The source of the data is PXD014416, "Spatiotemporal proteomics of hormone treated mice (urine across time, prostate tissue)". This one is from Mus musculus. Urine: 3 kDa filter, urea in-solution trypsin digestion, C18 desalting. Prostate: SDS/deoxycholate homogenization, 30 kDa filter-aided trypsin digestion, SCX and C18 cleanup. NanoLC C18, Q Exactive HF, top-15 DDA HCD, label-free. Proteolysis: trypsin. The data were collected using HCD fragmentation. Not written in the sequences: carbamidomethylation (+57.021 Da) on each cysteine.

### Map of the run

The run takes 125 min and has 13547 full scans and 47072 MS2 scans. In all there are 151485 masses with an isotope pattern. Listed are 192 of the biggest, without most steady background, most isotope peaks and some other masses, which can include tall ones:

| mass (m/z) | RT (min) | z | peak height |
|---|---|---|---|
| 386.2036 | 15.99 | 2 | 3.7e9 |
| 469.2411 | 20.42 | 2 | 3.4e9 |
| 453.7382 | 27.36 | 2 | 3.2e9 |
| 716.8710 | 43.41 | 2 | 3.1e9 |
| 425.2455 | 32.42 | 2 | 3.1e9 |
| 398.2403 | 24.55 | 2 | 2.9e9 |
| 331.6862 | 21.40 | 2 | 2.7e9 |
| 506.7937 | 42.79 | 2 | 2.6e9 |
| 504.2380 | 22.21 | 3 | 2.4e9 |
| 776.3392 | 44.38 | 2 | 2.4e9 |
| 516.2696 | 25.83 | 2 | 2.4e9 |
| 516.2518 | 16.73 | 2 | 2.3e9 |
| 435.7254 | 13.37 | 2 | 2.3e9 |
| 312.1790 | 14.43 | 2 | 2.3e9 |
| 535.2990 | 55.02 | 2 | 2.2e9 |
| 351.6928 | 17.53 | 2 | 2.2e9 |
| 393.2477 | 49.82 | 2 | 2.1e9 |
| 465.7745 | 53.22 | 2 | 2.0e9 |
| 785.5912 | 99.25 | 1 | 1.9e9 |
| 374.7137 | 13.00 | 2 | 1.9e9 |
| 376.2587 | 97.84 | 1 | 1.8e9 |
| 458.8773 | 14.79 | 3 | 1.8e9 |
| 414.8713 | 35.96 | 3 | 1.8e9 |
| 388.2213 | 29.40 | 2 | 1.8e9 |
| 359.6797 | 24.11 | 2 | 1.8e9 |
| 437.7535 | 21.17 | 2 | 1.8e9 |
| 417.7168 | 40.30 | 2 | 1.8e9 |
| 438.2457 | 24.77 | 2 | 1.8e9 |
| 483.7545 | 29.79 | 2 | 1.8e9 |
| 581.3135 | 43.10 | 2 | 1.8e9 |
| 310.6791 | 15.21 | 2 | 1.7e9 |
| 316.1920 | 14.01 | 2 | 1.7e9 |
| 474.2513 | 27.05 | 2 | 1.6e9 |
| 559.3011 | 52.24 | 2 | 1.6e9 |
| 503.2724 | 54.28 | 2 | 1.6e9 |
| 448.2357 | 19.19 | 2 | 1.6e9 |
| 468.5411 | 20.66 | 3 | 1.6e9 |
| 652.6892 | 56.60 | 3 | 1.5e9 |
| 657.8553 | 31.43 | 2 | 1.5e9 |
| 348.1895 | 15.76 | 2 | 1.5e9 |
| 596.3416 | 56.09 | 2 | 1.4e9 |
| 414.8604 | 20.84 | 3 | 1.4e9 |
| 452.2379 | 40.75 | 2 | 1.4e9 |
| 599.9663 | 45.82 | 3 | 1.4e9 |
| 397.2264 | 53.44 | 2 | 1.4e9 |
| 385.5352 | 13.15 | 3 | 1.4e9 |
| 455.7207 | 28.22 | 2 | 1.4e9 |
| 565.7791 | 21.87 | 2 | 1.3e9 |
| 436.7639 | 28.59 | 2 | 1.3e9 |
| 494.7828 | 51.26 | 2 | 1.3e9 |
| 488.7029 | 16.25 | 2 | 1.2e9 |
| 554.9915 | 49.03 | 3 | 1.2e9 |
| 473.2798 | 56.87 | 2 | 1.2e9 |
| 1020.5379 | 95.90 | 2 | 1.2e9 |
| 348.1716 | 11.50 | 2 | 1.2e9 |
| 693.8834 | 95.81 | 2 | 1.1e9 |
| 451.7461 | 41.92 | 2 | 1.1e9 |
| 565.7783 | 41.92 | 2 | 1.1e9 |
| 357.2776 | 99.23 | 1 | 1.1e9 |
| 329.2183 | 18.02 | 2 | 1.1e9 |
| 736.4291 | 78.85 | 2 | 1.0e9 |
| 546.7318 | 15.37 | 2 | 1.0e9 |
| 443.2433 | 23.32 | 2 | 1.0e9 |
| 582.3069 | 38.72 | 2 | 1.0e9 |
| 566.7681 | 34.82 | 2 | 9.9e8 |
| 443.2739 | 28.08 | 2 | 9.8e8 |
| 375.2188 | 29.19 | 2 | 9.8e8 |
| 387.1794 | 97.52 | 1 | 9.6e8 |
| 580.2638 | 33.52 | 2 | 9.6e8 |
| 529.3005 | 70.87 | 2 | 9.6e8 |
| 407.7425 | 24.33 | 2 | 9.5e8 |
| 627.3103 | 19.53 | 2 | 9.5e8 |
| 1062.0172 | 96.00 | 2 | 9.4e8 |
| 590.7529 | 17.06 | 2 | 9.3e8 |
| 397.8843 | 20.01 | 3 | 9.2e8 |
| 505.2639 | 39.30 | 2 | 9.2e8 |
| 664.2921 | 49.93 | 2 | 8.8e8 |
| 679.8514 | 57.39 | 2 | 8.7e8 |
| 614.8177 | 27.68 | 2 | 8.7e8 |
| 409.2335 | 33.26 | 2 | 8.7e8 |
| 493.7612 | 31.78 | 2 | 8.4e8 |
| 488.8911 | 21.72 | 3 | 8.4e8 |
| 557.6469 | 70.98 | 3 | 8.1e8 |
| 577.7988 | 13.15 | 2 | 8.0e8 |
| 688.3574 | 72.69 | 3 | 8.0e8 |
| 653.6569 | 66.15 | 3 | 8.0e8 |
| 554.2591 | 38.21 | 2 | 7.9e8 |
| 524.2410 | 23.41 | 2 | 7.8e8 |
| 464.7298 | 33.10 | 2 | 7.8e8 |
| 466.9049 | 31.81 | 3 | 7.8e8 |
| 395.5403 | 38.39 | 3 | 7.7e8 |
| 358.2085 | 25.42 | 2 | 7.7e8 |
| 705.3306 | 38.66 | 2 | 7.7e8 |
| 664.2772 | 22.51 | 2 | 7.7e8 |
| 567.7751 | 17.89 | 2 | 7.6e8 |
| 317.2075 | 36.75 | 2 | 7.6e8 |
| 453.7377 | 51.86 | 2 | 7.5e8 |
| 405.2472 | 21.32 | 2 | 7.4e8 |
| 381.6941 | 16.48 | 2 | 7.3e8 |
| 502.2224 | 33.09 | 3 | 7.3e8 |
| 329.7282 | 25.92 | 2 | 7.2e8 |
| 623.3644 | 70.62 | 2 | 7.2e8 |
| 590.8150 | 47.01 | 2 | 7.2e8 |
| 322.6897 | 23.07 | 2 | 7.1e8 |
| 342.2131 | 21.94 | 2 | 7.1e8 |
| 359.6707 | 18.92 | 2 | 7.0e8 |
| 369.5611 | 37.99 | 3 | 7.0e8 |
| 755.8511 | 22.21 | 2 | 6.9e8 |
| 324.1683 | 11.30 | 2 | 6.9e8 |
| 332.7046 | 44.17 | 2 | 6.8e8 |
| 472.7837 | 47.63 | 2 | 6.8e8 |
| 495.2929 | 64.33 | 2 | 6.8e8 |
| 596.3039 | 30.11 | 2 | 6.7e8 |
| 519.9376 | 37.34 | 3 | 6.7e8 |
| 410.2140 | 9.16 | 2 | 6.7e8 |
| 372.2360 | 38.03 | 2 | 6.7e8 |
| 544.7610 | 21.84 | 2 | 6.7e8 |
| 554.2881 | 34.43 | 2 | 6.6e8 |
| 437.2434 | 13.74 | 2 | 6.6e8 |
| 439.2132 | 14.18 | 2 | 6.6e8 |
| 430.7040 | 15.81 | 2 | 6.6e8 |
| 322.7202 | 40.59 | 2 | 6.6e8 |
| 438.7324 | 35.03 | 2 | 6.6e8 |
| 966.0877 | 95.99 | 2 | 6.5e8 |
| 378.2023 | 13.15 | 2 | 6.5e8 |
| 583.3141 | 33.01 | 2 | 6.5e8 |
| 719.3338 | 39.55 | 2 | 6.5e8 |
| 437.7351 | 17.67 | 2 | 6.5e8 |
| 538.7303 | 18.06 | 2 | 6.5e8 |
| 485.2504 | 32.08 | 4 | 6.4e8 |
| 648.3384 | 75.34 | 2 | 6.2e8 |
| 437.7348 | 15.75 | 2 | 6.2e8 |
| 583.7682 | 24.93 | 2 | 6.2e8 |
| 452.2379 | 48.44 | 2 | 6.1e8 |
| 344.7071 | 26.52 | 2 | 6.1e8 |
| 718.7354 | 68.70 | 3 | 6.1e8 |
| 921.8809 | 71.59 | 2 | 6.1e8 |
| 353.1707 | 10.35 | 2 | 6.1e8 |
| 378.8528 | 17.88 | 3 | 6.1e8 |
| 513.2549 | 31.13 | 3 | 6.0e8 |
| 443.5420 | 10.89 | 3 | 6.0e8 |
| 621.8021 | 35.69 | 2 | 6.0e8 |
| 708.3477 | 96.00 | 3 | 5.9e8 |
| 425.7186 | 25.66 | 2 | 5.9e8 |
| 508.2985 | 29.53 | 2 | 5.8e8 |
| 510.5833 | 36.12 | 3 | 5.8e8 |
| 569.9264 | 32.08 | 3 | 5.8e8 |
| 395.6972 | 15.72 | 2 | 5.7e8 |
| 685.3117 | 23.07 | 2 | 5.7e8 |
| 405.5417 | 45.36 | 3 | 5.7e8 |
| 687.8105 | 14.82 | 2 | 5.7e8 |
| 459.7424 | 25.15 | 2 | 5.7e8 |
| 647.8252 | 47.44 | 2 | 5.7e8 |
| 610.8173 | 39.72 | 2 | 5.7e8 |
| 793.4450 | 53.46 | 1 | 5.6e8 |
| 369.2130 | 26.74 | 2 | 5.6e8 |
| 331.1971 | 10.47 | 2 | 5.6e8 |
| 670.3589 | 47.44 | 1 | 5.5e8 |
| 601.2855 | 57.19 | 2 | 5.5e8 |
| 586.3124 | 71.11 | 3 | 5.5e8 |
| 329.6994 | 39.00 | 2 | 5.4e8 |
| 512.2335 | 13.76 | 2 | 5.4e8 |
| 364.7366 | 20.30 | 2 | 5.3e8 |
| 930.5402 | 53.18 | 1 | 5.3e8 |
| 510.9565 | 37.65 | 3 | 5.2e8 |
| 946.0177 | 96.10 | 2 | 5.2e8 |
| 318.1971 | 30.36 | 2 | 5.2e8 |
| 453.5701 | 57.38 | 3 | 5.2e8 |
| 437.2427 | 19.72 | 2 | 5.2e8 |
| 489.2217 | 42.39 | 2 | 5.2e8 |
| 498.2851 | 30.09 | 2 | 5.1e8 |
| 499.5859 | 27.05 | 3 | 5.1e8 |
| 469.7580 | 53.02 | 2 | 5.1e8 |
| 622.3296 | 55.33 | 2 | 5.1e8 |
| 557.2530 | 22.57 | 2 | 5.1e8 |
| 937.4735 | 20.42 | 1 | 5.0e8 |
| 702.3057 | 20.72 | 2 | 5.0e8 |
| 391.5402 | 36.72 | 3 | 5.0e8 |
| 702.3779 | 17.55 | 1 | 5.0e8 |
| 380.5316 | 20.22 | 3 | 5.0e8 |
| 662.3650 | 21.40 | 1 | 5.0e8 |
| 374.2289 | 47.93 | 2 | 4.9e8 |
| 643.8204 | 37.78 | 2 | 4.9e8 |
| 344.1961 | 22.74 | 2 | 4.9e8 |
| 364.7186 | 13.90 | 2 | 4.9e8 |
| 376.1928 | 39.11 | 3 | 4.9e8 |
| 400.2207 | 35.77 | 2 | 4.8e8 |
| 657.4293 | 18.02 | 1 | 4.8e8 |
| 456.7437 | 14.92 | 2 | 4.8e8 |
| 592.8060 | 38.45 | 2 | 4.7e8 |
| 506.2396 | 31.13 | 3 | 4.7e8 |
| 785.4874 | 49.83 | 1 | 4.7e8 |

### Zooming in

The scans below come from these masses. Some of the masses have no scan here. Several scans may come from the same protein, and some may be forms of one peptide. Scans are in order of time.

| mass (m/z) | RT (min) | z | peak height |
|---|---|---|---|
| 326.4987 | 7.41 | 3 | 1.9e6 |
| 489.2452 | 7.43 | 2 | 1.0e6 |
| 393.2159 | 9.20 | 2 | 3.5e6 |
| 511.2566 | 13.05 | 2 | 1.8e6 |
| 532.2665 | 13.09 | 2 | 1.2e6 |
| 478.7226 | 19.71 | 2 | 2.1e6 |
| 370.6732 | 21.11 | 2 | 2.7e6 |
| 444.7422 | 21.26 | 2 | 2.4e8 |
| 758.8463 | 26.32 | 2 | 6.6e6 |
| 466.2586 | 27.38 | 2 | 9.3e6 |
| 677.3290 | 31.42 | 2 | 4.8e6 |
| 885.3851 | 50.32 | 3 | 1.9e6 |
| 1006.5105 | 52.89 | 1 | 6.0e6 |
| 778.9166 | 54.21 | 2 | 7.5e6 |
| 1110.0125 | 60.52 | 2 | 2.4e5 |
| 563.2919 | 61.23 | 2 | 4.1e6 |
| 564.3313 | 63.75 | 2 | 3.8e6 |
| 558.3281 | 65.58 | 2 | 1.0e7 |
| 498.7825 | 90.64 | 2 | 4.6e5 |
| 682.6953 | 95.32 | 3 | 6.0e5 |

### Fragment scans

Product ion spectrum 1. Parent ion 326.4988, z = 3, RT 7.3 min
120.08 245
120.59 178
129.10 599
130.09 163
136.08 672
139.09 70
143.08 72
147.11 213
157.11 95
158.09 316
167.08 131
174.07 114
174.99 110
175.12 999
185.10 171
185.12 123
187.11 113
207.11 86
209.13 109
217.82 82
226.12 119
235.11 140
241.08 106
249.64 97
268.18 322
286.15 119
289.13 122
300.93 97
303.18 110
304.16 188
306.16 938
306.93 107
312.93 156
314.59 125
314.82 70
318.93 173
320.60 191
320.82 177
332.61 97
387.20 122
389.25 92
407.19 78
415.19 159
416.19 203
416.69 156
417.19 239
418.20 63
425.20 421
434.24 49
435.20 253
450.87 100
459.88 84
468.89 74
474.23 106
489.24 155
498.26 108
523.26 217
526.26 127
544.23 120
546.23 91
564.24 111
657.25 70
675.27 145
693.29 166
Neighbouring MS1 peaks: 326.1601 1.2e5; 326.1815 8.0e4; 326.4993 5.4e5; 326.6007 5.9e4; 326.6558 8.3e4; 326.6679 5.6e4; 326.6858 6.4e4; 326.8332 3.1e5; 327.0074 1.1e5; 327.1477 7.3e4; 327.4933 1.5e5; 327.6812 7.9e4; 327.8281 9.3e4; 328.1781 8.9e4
Peptide matches:
1) KREEEMR (almost certain, 99%)
Protein: Transmembrane emp24 domain-containing protein 10 (Tmed10, Q9D1D4)
Peak labels: 175.12 [y1], 306.16 [y2], 425.20 [y6 2+], 268.18 [b2-NH3], 158.09 [y1-NH3], 435.20 [y3], 417.19 [y3-H2O], 416.19 [y6-H2O 2+], 320.82 [precursor-NH3 3+], 693.29 [y5], 415.19 [int REE], 416.69 [y6-NH3 2+], 489.24 [precursor 2+], 675.27 [y5-H2O], 526.26 [b4-NH3], 289.13 [y2-NH3], 544.23 [int REEE], 286.15 [int RE], 564.24 [y4], 157.11 [y1-H2O], 546.23 [y4-H2O]

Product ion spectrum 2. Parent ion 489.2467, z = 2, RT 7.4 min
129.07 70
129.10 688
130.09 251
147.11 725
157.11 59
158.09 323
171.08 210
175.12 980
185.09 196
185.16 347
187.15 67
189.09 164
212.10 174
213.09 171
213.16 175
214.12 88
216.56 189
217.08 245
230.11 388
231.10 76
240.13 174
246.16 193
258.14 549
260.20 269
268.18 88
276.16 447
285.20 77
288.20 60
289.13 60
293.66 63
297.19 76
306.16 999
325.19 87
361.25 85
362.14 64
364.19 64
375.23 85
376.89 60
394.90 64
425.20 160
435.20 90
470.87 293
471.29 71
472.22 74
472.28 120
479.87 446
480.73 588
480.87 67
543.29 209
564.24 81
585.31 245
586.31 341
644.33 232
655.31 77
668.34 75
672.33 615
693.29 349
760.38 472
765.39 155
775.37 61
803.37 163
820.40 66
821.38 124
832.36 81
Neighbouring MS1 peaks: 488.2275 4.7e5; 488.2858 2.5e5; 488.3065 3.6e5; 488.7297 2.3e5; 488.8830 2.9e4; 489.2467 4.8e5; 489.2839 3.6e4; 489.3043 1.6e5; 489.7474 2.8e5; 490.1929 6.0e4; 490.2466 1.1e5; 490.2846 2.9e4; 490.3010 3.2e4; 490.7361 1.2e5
Same neutral mass as scan 1, in a different charge state and at about the same time. Shared peaks include that scan's y1, y2, y3, y4, y5 and y6 2+.
Peptide matches:
1) KREEEMR (almost certain, 99%)
Protein: Transmembrane emp24 domain-containing protein 10 (Tmed10, Q9D1D4)
Peak labels: 306.16 [y2], 175.12 [y1], 672.33 [b5], 480.73 [precursor-NH3 2+], 693.29 [y5], 158.09 [y1-NH3], 644.33 [a5], 543.29 [b4], 803.37 [b6], 425.20 [y6 2+], 435.20 [y3], 268.18 [b2-NH3], 564.24 [y4], 832.36 [y6-NH3], 285.20 [b2], 655.31 [b5-NH3], 775.37 [a6], 289.13 [y2-NH3], 157.11 [y1-H2O]

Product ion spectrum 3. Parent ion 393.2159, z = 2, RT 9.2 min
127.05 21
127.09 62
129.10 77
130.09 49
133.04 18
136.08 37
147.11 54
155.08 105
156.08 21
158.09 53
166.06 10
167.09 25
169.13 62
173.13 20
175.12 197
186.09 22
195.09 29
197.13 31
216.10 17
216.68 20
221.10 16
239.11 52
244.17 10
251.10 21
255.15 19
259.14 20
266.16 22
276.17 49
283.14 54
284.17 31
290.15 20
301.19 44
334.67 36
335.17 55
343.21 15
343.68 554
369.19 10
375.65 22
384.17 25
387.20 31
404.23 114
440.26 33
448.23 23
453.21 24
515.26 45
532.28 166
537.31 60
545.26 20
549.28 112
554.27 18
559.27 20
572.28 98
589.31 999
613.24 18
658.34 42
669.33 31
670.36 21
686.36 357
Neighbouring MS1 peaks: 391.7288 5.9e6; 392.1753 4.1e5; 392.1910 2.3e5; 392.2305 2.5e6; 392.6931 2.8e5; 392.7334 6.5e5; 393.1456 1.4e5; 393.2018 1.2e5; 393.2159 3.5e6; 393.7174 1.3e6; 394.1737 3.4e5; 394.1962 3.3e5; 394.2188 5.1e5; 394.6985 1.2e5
Peptide matches:
1) VPGQQTR (almost certain, 99%)
Protein: Ectonucleoside triphosphate diphosphohydrolase 2 (Entpd2, O55026)
Peak labels: 589.31 [y5], 343.68 [y6 2+], 686.36 [y6], 175.12 [y1], 532.28 [y4], 404.23 [y3], 155.08 [int PG], 572.28 [y5-NH3], 127.09 [int PG-CO], 169.13 [a2], 335.17 [y6-NH3 2+], 283.14 [int PGQ], 158.09 [y1-NH3], 276.17 [y2], 515.26 [y4-NH3], 387.20 [y3-NH3], 197.13 [b2], 669.33 [y6-NH3], 186.09 [int GQ], 259.14 [y2-NH3]

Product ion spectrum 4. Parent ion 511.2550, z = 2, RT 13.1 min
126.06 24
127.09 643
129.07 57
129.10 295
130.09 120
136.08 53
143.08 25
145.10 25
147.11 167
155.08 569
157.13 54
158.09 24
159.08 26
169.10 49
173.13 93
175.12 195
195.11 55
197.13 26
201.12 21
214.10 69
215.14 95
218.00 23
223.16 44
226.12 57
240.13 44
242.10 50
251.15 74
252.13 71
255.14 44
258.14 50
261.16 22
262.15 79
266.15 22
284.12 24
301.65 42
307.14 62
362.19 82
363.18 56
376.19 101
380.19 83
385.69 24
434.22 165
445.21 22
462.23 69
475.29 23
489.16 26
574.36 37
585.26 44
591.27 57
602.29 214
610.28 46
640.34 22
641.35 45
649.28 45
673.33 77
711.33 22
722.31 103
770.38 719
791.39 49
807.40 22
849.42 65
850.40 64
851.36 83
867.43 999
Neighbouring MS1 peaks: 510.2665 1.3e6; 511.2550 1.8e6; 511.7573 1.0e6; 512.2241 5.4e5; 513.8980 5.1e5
Peptide matches:
1) GPPPAPEGGSR (almost certain, 99%)
Protein: Large proline-rich protein BAG6 (Bag6, Q9Z1R2)
Peak labels: 867.43 [y9], 770.38 [y8], 127.09 [a2], 155.08 [b2], 602.29 [y6], 175.12 [y1], 434.22 [y9 2+], 376.19 [y4], 262.15 [y2], 673.33 [y7], 252.13 [b3], 849.42 [y9-H2O], 850.40 [y9-NH3], 195.11 [int PP], 169.10 [int PA], 585.26 [y6-NH3], 301.65 [y6 2+], 385.69 [y8 2+], 158.09 [y1-NH3], 284.12 [int PEG], 266.15 [int PPA]

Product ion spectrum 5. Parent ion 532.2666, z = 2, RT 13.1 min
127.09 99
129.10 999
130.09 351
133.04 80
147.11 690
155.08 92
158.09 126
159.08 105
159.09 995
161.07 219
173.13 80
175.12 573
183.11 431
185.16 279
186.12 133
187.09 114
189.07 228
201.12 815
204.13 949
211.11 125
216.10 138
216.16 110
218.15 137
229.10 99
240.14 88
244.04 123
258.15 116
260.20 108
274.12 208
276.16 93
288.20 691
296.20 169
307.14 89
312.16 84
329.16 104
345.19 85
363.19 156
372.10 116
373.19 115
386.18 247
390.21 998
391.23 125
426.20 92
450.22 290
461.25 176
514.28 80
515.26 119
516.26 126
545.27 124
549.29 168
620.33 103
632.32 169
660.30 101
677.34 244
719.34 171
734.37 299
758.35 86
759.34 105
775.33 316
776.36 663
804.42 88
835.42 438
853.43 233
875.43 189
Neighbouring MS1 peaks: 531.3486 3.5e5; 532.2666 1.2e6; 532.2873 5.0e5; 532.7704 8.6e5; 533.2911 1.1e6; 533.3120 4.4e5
Peptide matches:
1) EVTGGAVSSEK (almost certain, 99%)
Protein: Conserved oligomeric Golgi complex subunit 2 (Cog2, Q921L5)
Peak labels: 129.10 [y1-H2O], 201.12 [a2], 147.11 [y1], 835.42 [y9], 130.09 [y1-NH3], 734.37 [y8], 450.22 [y4], 677.34 [y7], 549.29 [y5], 363.19 [y3], 216.10 [int TGG], 211.11 [b2-H2O], 258.15 [y2-H2O], 620.33 [y6], 276.16 [y2], 426.20 [b5-H2O], 312.16 [b3-H2O]

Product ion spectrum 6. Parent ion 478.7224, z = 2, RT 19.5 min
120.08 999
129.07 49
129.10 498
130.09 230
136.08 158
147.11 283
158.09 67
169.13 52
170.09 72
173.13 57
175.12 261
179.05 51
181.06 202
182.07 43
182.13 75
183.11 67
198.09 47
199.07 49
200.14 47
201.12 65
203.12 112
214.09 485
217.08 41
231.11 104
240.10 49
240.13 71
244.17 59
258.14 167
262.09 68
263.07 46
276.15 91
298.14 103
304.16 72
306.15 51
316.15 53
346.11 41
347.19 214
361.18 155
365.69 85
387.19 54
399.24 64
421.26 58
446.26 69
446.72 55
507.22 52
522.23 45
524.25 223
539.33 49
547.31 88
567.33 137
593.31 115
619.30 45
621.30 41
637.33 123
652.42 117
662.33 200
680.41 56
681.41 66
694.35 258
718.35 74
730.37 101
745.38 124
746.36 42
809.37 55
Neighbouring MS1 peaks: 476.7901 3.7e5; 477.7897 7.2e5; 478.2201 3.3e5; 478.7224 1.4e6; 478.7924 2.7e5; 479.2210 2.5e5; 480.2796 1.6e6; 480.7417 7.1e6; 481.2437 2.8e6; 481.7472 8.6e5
Peptide matches:
1) FM(+15.99)DTVAEK (almost certain, 99%)
Protein: Clusterin (Clu, Q06890)
Peak labels: 120.08 [Imm-F], 129.10 [y1-H2O], 147.11 [y1], 130.09 [y1-NH3], 347.19 [y3], 662.33 [y6], 258.14 [y2-H2O], 745.38 [y7-CH4SO], 231.11 [b2-CH4SO], 298.14 [int DTV-H2O], 276.15 [y2], 547.31 [y5], 446.26 [y4], 809.37 [y7], 446.72 [precursor-CH4SO 2+], 387.19 [int DTVA], 316.15 [int DTV]

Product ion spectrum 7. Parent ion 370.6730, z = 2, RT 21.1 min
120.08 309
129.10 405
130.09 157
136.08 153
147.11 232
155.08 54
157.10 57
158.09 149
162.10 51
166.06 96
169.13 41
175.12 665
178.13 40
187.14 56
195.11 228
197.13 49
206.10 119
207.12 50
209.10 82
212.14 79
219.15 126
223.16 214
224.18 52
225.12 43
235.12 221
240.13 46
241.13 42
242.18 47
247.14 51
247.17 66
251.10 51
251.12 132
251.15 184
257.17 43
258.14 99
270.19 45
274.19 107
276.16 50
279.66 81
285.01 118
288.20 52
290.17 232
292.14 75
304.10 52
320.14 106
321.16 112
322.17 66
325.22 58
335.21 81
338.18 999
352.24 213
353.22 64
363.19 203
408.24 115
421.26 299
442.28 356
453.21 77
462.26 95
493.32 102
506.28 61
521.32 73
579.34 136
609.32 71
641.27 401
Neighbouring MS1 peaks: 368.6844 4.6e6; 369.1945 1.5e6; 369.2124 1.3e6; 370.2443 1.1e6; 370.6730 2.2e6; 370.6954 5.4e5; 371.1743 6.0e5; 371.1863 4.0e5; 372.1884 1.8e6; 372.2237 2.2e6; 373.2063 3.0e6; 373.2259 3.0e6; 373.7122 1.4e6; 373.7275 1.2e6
Peptide matches: unassigned

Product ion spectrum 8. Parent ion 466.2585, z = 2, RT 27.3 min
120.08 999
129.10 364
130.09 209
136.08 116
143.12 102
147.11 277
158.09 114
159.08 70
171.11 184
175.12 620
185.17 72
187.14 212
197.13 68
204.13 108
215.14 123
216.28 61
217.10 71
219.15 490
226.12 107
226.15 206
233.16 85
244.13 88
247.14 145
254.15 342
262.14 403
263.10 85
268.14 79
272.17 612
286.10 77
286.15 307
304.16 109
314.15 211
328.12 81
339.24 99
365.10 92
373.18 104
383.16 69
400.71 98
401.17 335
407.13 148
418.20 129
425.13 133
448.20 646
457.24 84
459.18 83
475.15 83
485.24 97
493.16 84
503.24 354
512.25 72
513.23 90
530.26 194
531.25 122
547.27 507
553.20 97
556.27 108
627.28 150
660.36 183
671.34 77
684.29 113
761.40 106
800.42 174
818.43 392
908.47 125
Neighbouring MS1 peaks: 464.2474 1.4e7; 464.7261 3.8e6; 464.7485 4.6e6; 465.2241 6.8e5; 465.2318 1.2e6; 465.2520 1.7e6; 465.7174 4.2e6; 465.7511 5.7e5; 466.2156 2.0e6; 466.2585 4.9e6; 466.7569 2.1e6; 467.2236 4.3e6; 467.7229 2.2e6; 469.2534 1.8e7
Peptide matches:
1) IGTLVGEDK (almost certain, 99%)
Protein: NADH dehydrogenase [ubiquinone] 1 alpha subcomplex subunit 12 (Ndufa12, Q7TMF3)
Peak labels: 448.20 [y4], 547.27 [y5], 262.14 [y2], 818.43 [y8], 129.10 [y1-H2O], 254.15 [b3-H2O], 147.11 [y1], 130.09 [y1-NH3], 171.11 [b2], 660.36 [y6], 800.42 [y8-H2O], 761.40 [y7], 373.18 [y3-H2O], 143.12 [a2], 400.71 [y8-H2O 2+], 244.13 [y2-H2O]

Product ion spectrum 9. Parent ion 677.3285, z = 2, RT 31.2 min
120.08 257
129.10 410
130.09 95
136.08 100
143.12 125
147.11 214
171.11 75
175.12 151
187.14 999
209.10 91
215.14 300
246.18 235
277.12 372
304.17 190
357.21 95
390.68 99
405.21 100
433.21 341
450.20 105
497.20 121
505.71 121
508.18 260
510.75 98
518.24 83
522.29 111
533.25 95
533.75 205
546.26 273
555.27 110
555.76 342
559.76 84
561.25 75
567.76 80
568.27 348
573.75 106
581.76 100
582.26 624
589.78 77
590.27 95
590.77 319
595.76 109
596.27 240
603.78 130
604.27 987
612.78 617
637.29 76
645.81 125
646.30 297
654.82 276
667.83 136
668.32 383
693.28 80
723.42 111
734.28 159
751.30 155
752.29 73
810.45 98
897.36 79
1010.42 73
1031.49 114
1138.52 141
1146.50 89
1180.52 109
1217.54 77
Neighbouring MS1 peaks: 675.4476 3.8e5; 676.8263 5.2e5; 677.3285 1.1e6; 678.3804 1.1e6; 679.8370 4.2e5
Peptide matches:
1) KNHEQLEGNER (highly likely, 90%)
Protein: Glutamate receptor 3 (Gria3, Q9Z2W9)
Peak labels: 604.27 [y5], 668.32 [precursor-H2O 2+], 304.17 [y2], 175.12 [y1], 581.76 [b10-NH3 2+], 590.27 [b10 2+]

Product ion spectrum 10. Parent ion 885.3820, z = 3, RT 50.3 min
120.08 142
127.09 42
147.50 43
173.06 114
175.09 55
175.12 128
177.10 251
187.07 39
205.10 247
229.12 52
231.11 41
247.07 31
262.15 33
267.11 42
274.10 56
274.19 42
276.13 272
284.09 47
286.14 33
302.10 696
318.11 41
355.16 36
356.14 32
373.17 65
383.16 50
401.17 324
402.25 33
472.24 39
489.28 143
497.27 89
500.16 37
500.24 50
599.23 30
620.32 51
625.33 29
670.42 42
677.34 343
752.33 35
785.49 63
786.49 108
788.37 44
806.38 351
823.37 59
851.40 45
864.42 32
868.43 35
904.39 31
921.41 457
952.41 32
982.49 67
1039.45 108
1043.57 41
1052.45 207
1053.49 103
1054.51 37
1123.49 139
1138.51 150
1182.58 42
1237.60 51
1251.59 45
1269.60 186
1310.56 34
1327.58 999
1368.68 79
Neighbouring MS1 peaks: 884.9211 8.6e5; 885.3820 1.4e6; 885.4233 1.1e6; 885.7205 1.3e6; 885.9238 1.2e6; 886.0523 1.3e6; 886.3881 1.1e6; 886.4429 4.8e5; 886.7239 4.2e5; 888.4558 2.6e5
Peptide matches:
1) FAFTTEDYDM(+15.99)FEVCFESKGTGR at M+1 (less likely, 20%)
2) GEAHREGLSYRTGQDTANCDTCR (less likely, 10%)
The evidence is split between these peptides.
Protein: Transmembrane emp24 domain-containing protein 10 (Tmed10, Q9D1D4), if the peptide is right
Peak labels (top candidate): 921.41 [y15 2+], 1269.60 [y11], 120.08 [Imm-F], 175.12 [y1], 1251.59 [y11-H2O], 864.42 [y8-NH3]

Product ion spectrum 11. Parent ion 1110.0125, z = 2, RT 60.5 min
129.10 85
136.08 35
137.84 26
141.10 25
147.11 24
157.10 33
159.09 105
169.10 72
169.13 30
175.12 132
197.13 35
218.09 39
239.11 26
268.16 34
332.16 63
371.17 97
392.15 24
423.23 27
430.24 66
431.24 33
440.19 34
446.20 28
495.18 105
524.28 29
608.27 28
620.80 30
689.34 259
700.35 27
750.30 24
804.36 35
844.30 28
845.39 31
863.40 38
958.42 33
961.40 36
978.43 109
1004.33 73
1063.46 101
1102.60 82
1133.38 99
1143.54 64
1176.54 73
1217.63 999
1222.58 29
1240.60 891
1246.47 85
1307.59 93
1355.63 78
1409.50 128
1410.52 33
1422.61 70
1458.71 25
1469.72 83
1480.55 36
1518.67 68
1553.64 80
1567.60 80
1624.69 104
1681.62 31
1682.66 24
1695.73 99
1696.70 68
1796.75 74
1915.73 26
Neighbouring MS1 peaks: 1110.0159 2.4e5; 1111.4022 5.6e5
Peptide matches:
1) TAIHTAAMDMLGGSGVENQCR (highly likely, 90%)
Protein: Hydroxysteroid dehydrogenase-like protein 2 (Hsdl2, Q2TPA8)
Peak labels: 175.12 [y1], 1624.69 [y15], 1063.46 [y10], 1695.73 [y16], 1307.59 [y12], 1553.64 [y14], 1796.75 [y17], 1176.54 [y11], 1422.61 [y13], 268.16 [b3-H2O], 958.42 [y18-H2O 2+], 524.28 [b5], 423.23 [b4]
Likely co-fragmented peptide: SPWSNKYDPPLEDGAMPSAR (2+, m/z 1109.52): 371.17 [b3], 430.24 [y4], 689.34 [y7], 804.36 [y8], 863.40 [b7], 978.43 [b8], 1143.54 [y11], 1240.60 [y12], 1355.63 [y13]

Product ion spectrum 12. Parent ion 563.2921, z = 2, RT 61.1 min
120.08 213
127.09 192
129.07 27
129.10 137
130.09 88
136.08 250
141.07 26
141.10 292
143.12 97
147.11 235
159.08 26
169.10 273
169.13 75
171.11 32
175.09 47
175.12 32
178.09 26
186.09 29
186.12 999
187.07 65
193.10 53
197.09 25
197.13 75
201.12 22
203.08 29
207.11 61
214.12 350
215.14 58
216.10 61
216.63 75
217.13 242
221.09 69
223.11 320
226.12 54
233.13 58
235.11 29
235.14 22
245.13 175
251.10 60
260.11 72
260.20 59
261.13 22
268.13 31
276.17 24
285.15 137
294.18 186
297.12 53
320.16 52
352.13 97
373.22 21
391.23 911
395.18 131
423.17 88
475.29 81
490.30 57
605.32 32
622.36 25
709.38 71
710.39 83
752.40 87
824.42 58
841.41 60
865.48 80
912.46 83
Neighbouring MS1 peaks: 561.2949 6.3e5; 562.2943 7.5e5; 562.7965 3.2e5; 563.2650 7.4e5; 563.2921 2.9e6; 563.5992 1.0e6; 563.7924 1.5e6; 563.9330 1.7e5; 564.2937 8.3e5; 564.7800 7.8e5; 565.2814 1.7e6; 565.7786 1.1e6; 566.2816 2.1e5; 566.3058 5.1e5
Peptide matches:
1) NVAMGYVPFK (almost certain, 99%)
Protein: Aminomethyltransferase, mitochondrial (Amt, Q8CFA2)
Peak labels: 186.12 [a2], 391.23 [y3], 214.12 [b2], 136.08 [Imm-Y], 217.13 [int PF-CO], 147.11 [y1], 120.08 [Imm-F], 294.18 [y2], 245.13 [int PF], 129.10 [y1-H2O], 285.15 [b3], 352.13 [int MGY], 143.12 [int VA-CO], 423.17 [int AMGY], 130.09 [y1-NH3], 912.46 [y8], 710.39 [y6], 169.13 [int VP-CO], 197.13 [int VP], 260.11 [int AMG], 221.09 [int GY], 490.30 [y4], 193.10 [int GY-CO], 320.16 [int GYV], 175.09 [int AM-CO], 171.11 [int VA], 268.13 [b3-NH3], 203.08 [int AM], 197.09 [b2-NH3], 276.17 [y2-H2O], 373.22 [y3-H2O]

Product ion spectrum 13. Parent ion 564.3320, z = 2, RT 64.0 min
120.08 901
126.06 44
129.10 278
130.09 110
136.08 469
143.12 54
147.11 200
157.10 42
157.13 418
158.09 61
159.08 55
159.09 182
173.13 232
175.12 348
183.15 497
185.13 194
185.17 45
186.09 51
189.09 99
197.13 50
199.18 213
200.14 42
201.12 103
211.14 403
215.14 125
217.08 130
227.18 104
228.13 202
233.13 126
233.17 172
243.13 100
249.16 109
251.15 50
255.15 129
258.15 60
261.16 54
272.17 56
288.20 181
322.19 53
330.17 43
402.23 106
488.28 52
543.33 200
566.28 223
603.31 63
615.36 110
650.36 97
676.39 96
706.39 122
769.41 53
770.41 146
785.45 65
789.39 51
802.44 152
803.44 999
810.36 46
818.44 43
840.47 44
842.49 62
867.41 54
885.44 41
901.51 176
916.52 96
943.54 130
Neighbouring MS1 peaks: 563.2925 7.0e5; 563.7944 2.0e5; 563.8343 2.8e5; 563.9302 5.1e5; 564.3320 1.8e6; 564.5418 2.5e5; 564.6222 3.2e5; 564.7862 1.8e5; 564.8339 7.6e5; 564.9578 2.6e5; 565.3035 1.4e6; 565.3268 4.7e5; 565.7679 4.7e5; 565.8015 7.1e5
Peptide matches:
1) LPIPYGTLPR at M+1 (highly likely, 90%)
Protein: Sodium channel protein type 7 subunit alpha (Scn7a, B1AYL1)
Peak labels: 803.44 [y7], 183.15 [a2], 136.08 [Imm-Y], 211.14 [b2], 175.12 [y1], 543.33 [y5], 255.15 [y2-NH3], 706.39 [y6], 402.23 [y7 2+], 158.09 [y1-NH3], 272.17 [y2]

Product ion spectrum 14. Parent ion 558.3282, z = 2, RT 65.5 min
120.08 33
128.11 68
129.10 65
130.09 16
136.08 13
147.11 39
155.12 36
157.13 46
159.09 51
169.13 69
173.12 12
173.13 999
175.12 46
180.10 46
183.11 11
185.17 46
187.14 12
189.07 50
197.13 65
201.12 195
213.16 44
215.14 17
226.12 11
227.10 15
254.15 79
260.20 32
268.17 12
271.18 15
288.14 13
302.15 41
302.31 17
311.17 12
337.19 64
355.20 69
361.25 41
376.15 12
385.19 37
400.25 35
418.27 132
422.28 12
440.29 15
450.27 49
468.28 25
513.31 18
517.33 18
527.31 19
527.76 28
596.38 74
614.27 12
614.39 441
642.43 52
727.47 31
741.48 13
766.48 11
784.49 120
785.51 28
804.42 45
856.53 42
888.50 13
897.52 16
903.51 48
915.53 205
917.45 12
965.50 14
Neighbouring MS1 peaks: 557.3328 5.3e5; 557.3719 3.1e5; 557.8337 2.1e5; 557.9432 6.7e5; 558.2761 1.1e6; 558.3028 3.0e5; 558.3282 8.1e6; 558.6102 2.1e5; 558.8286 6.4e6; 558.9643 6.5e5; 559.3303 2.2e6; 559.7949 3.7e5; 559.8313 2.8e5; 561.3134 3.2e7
Peptide matches:
1) TVMGLPVGTLK (almost certain, 99%)
Protein: Ectonucleoside triphosphate diphosphohydrolase 2 (Entpd2, O55026)
Peak labels: 173.13 [a2], 614.39 [y6], 915.53 [y9], 201.12 [b2], 418.27 [y4], 784.49 [y8], 254.15 [int PVG], 596.38 [y6-H2O], 169.13 [int PV-CO], 355.20 [int PVGT], 129.10 [y1-H2O], 197.13 [int PV], 189.07 [int MG], 302.15 [int MGL], 361.25 [y3], 147.11 [y1], 400.25 [y4-H2O], 260.20 [y2], 727.47 [y7], 468.28 [int PVGTL], 517.33 [y5], 215.14 [int TL], 130.09 [y1-NH3], 897.52 [y9-H2O], 288.14 [int VMG], 268.17 [int GLP], 187.14 [int TL-CO], 183.11 [b2-H2O], 766.48 [y8-H2O]

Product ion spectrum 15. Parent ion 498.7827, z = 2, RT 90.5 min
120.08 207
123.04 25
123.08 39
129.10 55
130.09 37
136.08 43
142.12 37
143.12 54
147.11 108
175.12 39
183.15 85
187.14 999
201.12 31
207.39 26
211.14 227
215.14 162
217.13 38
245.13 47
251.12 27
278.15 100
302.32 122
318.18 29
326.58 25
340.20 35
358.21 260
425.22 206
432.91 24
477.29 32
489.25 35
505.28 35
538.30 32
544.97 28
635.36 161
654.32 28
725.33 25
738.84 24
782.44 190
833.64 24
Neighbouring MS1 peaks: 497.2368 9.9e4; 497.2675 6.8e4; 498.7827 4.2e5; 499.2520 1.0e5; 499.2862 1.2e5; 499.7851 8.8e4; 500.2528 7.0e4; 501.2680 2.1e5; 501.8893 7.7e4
Peptide matches:
1) TIFPLFMK (almost certain, 99%)
Protein: Beta-catenin-like protein 1 (Ctnnbl1, Q9CWL8)
Peak labels: 187.14 [a2], 358.21 [int IFP], 211.14 [int PL], 120.08 [Imm-F], 425.22 [y3], 782.44 [y6], 215.14 [b2], 635.36 [y5], 147.11 [y1], 278.15 [y2], 183.15 [int PL-CO], 129.10 [y1-H2O], 245.13 [int FP], 217.13 [int FP-CO], 130.09 [y1-NH3], 505.28 [int FPLF], 489.25 [int PLFM], 538.30 [y4], 318.18 [y5 2+]

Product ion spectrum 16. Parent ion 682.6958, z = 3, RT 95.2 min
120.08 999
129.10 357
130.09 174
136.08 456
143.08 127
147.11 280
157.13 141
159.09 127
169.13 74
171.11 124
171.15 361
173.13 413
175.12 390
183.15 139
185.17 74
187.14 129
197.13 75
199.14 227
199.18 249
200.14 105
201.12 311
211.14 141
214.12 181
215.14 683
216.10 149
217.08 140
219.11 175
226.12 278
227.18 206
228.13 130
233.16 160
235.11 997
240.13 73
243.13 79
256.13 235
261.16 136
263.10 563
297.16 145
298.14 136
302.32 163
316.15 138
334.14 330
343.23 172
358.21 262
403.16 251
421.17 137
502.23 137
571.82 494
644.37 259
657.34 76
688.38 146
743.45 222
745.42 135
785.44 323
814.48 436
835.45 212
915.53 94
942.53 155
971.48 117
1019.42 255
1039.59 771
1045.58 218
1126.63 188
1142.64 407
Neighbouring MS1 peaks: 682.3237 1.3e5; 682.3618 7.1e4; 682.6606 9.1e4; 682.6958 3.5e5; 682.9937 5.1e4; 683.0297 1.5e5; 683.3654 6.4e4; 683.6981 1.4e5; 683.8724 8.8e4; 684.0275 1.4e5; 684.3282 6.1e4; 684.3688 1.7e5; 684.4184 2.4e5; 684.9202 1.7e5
Peptide matches:
1) LSDFAAALDPPLFMAKPNK (almost certain, 99%)
Protein: Sodium channel protein type 7 subunit alpha (Scn7a, B1AYL1)
Peak labels: 120.08 [Imm-F], 571.82 [y10 2+], 173.13 [a2], 1142.64 [y10], 129.10 [y1-H2O], 334.14 [int DFA], 201.12 [b2], 147.11 [y1], 358.21 [y3], 1045.58 [y9], 835.45 [y7], 214.12 [int AAA], 130.09 [y1-NH3], 688.38 [y6], 316.15 [b3], 421.17 [int SDFA], 298.14 [b3-H2O], 261.16 [y2], 657.34 [int PPLFMA]

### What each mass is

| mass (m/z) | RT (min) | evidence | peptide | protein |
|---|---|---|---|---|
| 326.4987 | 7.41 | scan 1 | KREEEMR | Tmed10 |
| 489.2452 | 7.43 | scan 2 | KREEEMR | Tmed10 |
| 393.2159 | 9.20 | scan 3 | VPGQQTR | Entpd2 |
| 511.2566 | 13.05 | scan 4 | GPPPAPEGGSR | Bag6 |
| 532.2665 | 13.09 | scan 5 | EVTGGAVSSEK | Cog2 |
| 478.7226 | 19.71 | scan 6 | FM(+15.99)DTVAEK | Clu |
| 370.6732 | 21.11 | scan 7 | unlabelled | - |
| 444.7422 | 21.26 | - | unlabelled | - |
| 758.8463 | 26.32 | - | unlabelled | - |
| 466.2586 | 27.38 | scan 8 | IGTLVGEDK | Ndufa12 |
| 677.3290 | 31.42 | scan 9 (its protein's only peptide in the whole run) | KNHEQLEGNER | Gria3 (rests on one peptide) |
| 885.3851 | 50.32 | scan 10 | FAFTTEDYDM(+15.99)FEVCFESKGTGR at M+1 (only a guess) | Tmed10, if the peptide is right |
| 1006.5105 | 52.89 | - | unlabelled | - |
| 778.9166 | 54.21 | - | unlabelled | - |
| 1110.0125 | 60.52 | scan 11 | TAIHTAAMDMLGGSGVENQCR | Hsdl2 |
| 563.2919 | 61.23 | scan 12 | NVAMGYVPFK | Amt |
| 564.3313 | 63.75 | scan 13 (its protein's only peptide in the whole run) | LPIPYGTLPR at M+1 | Scn7a (rests on one peptide) |
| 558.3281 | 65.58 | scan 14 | TVMGLPVGTLK | Entpd2 |
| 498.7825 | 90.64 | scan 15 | TIFPLFMK | Ctnnbl1 |
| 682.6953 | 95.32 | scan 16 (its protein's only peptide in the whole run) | LSDFAAALDPPLFMAKPNK | Scn7a (rests on one peptide) |

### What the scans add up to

- Scans 3 and 14: 2 peptides of Ectonucleoside triphosphate diphosphohydrolase 2 (Entpd2, O55026). These scans cover residues 357-367 and 388-394 of its 495 residues.
- Scans 13 and 16: 2 peptides of Sodium channel protein type 7 subunit alpha (Scn7a, B1AYL1). These scans cover residues 51-60 and 1538-1556 of its 1681 residues.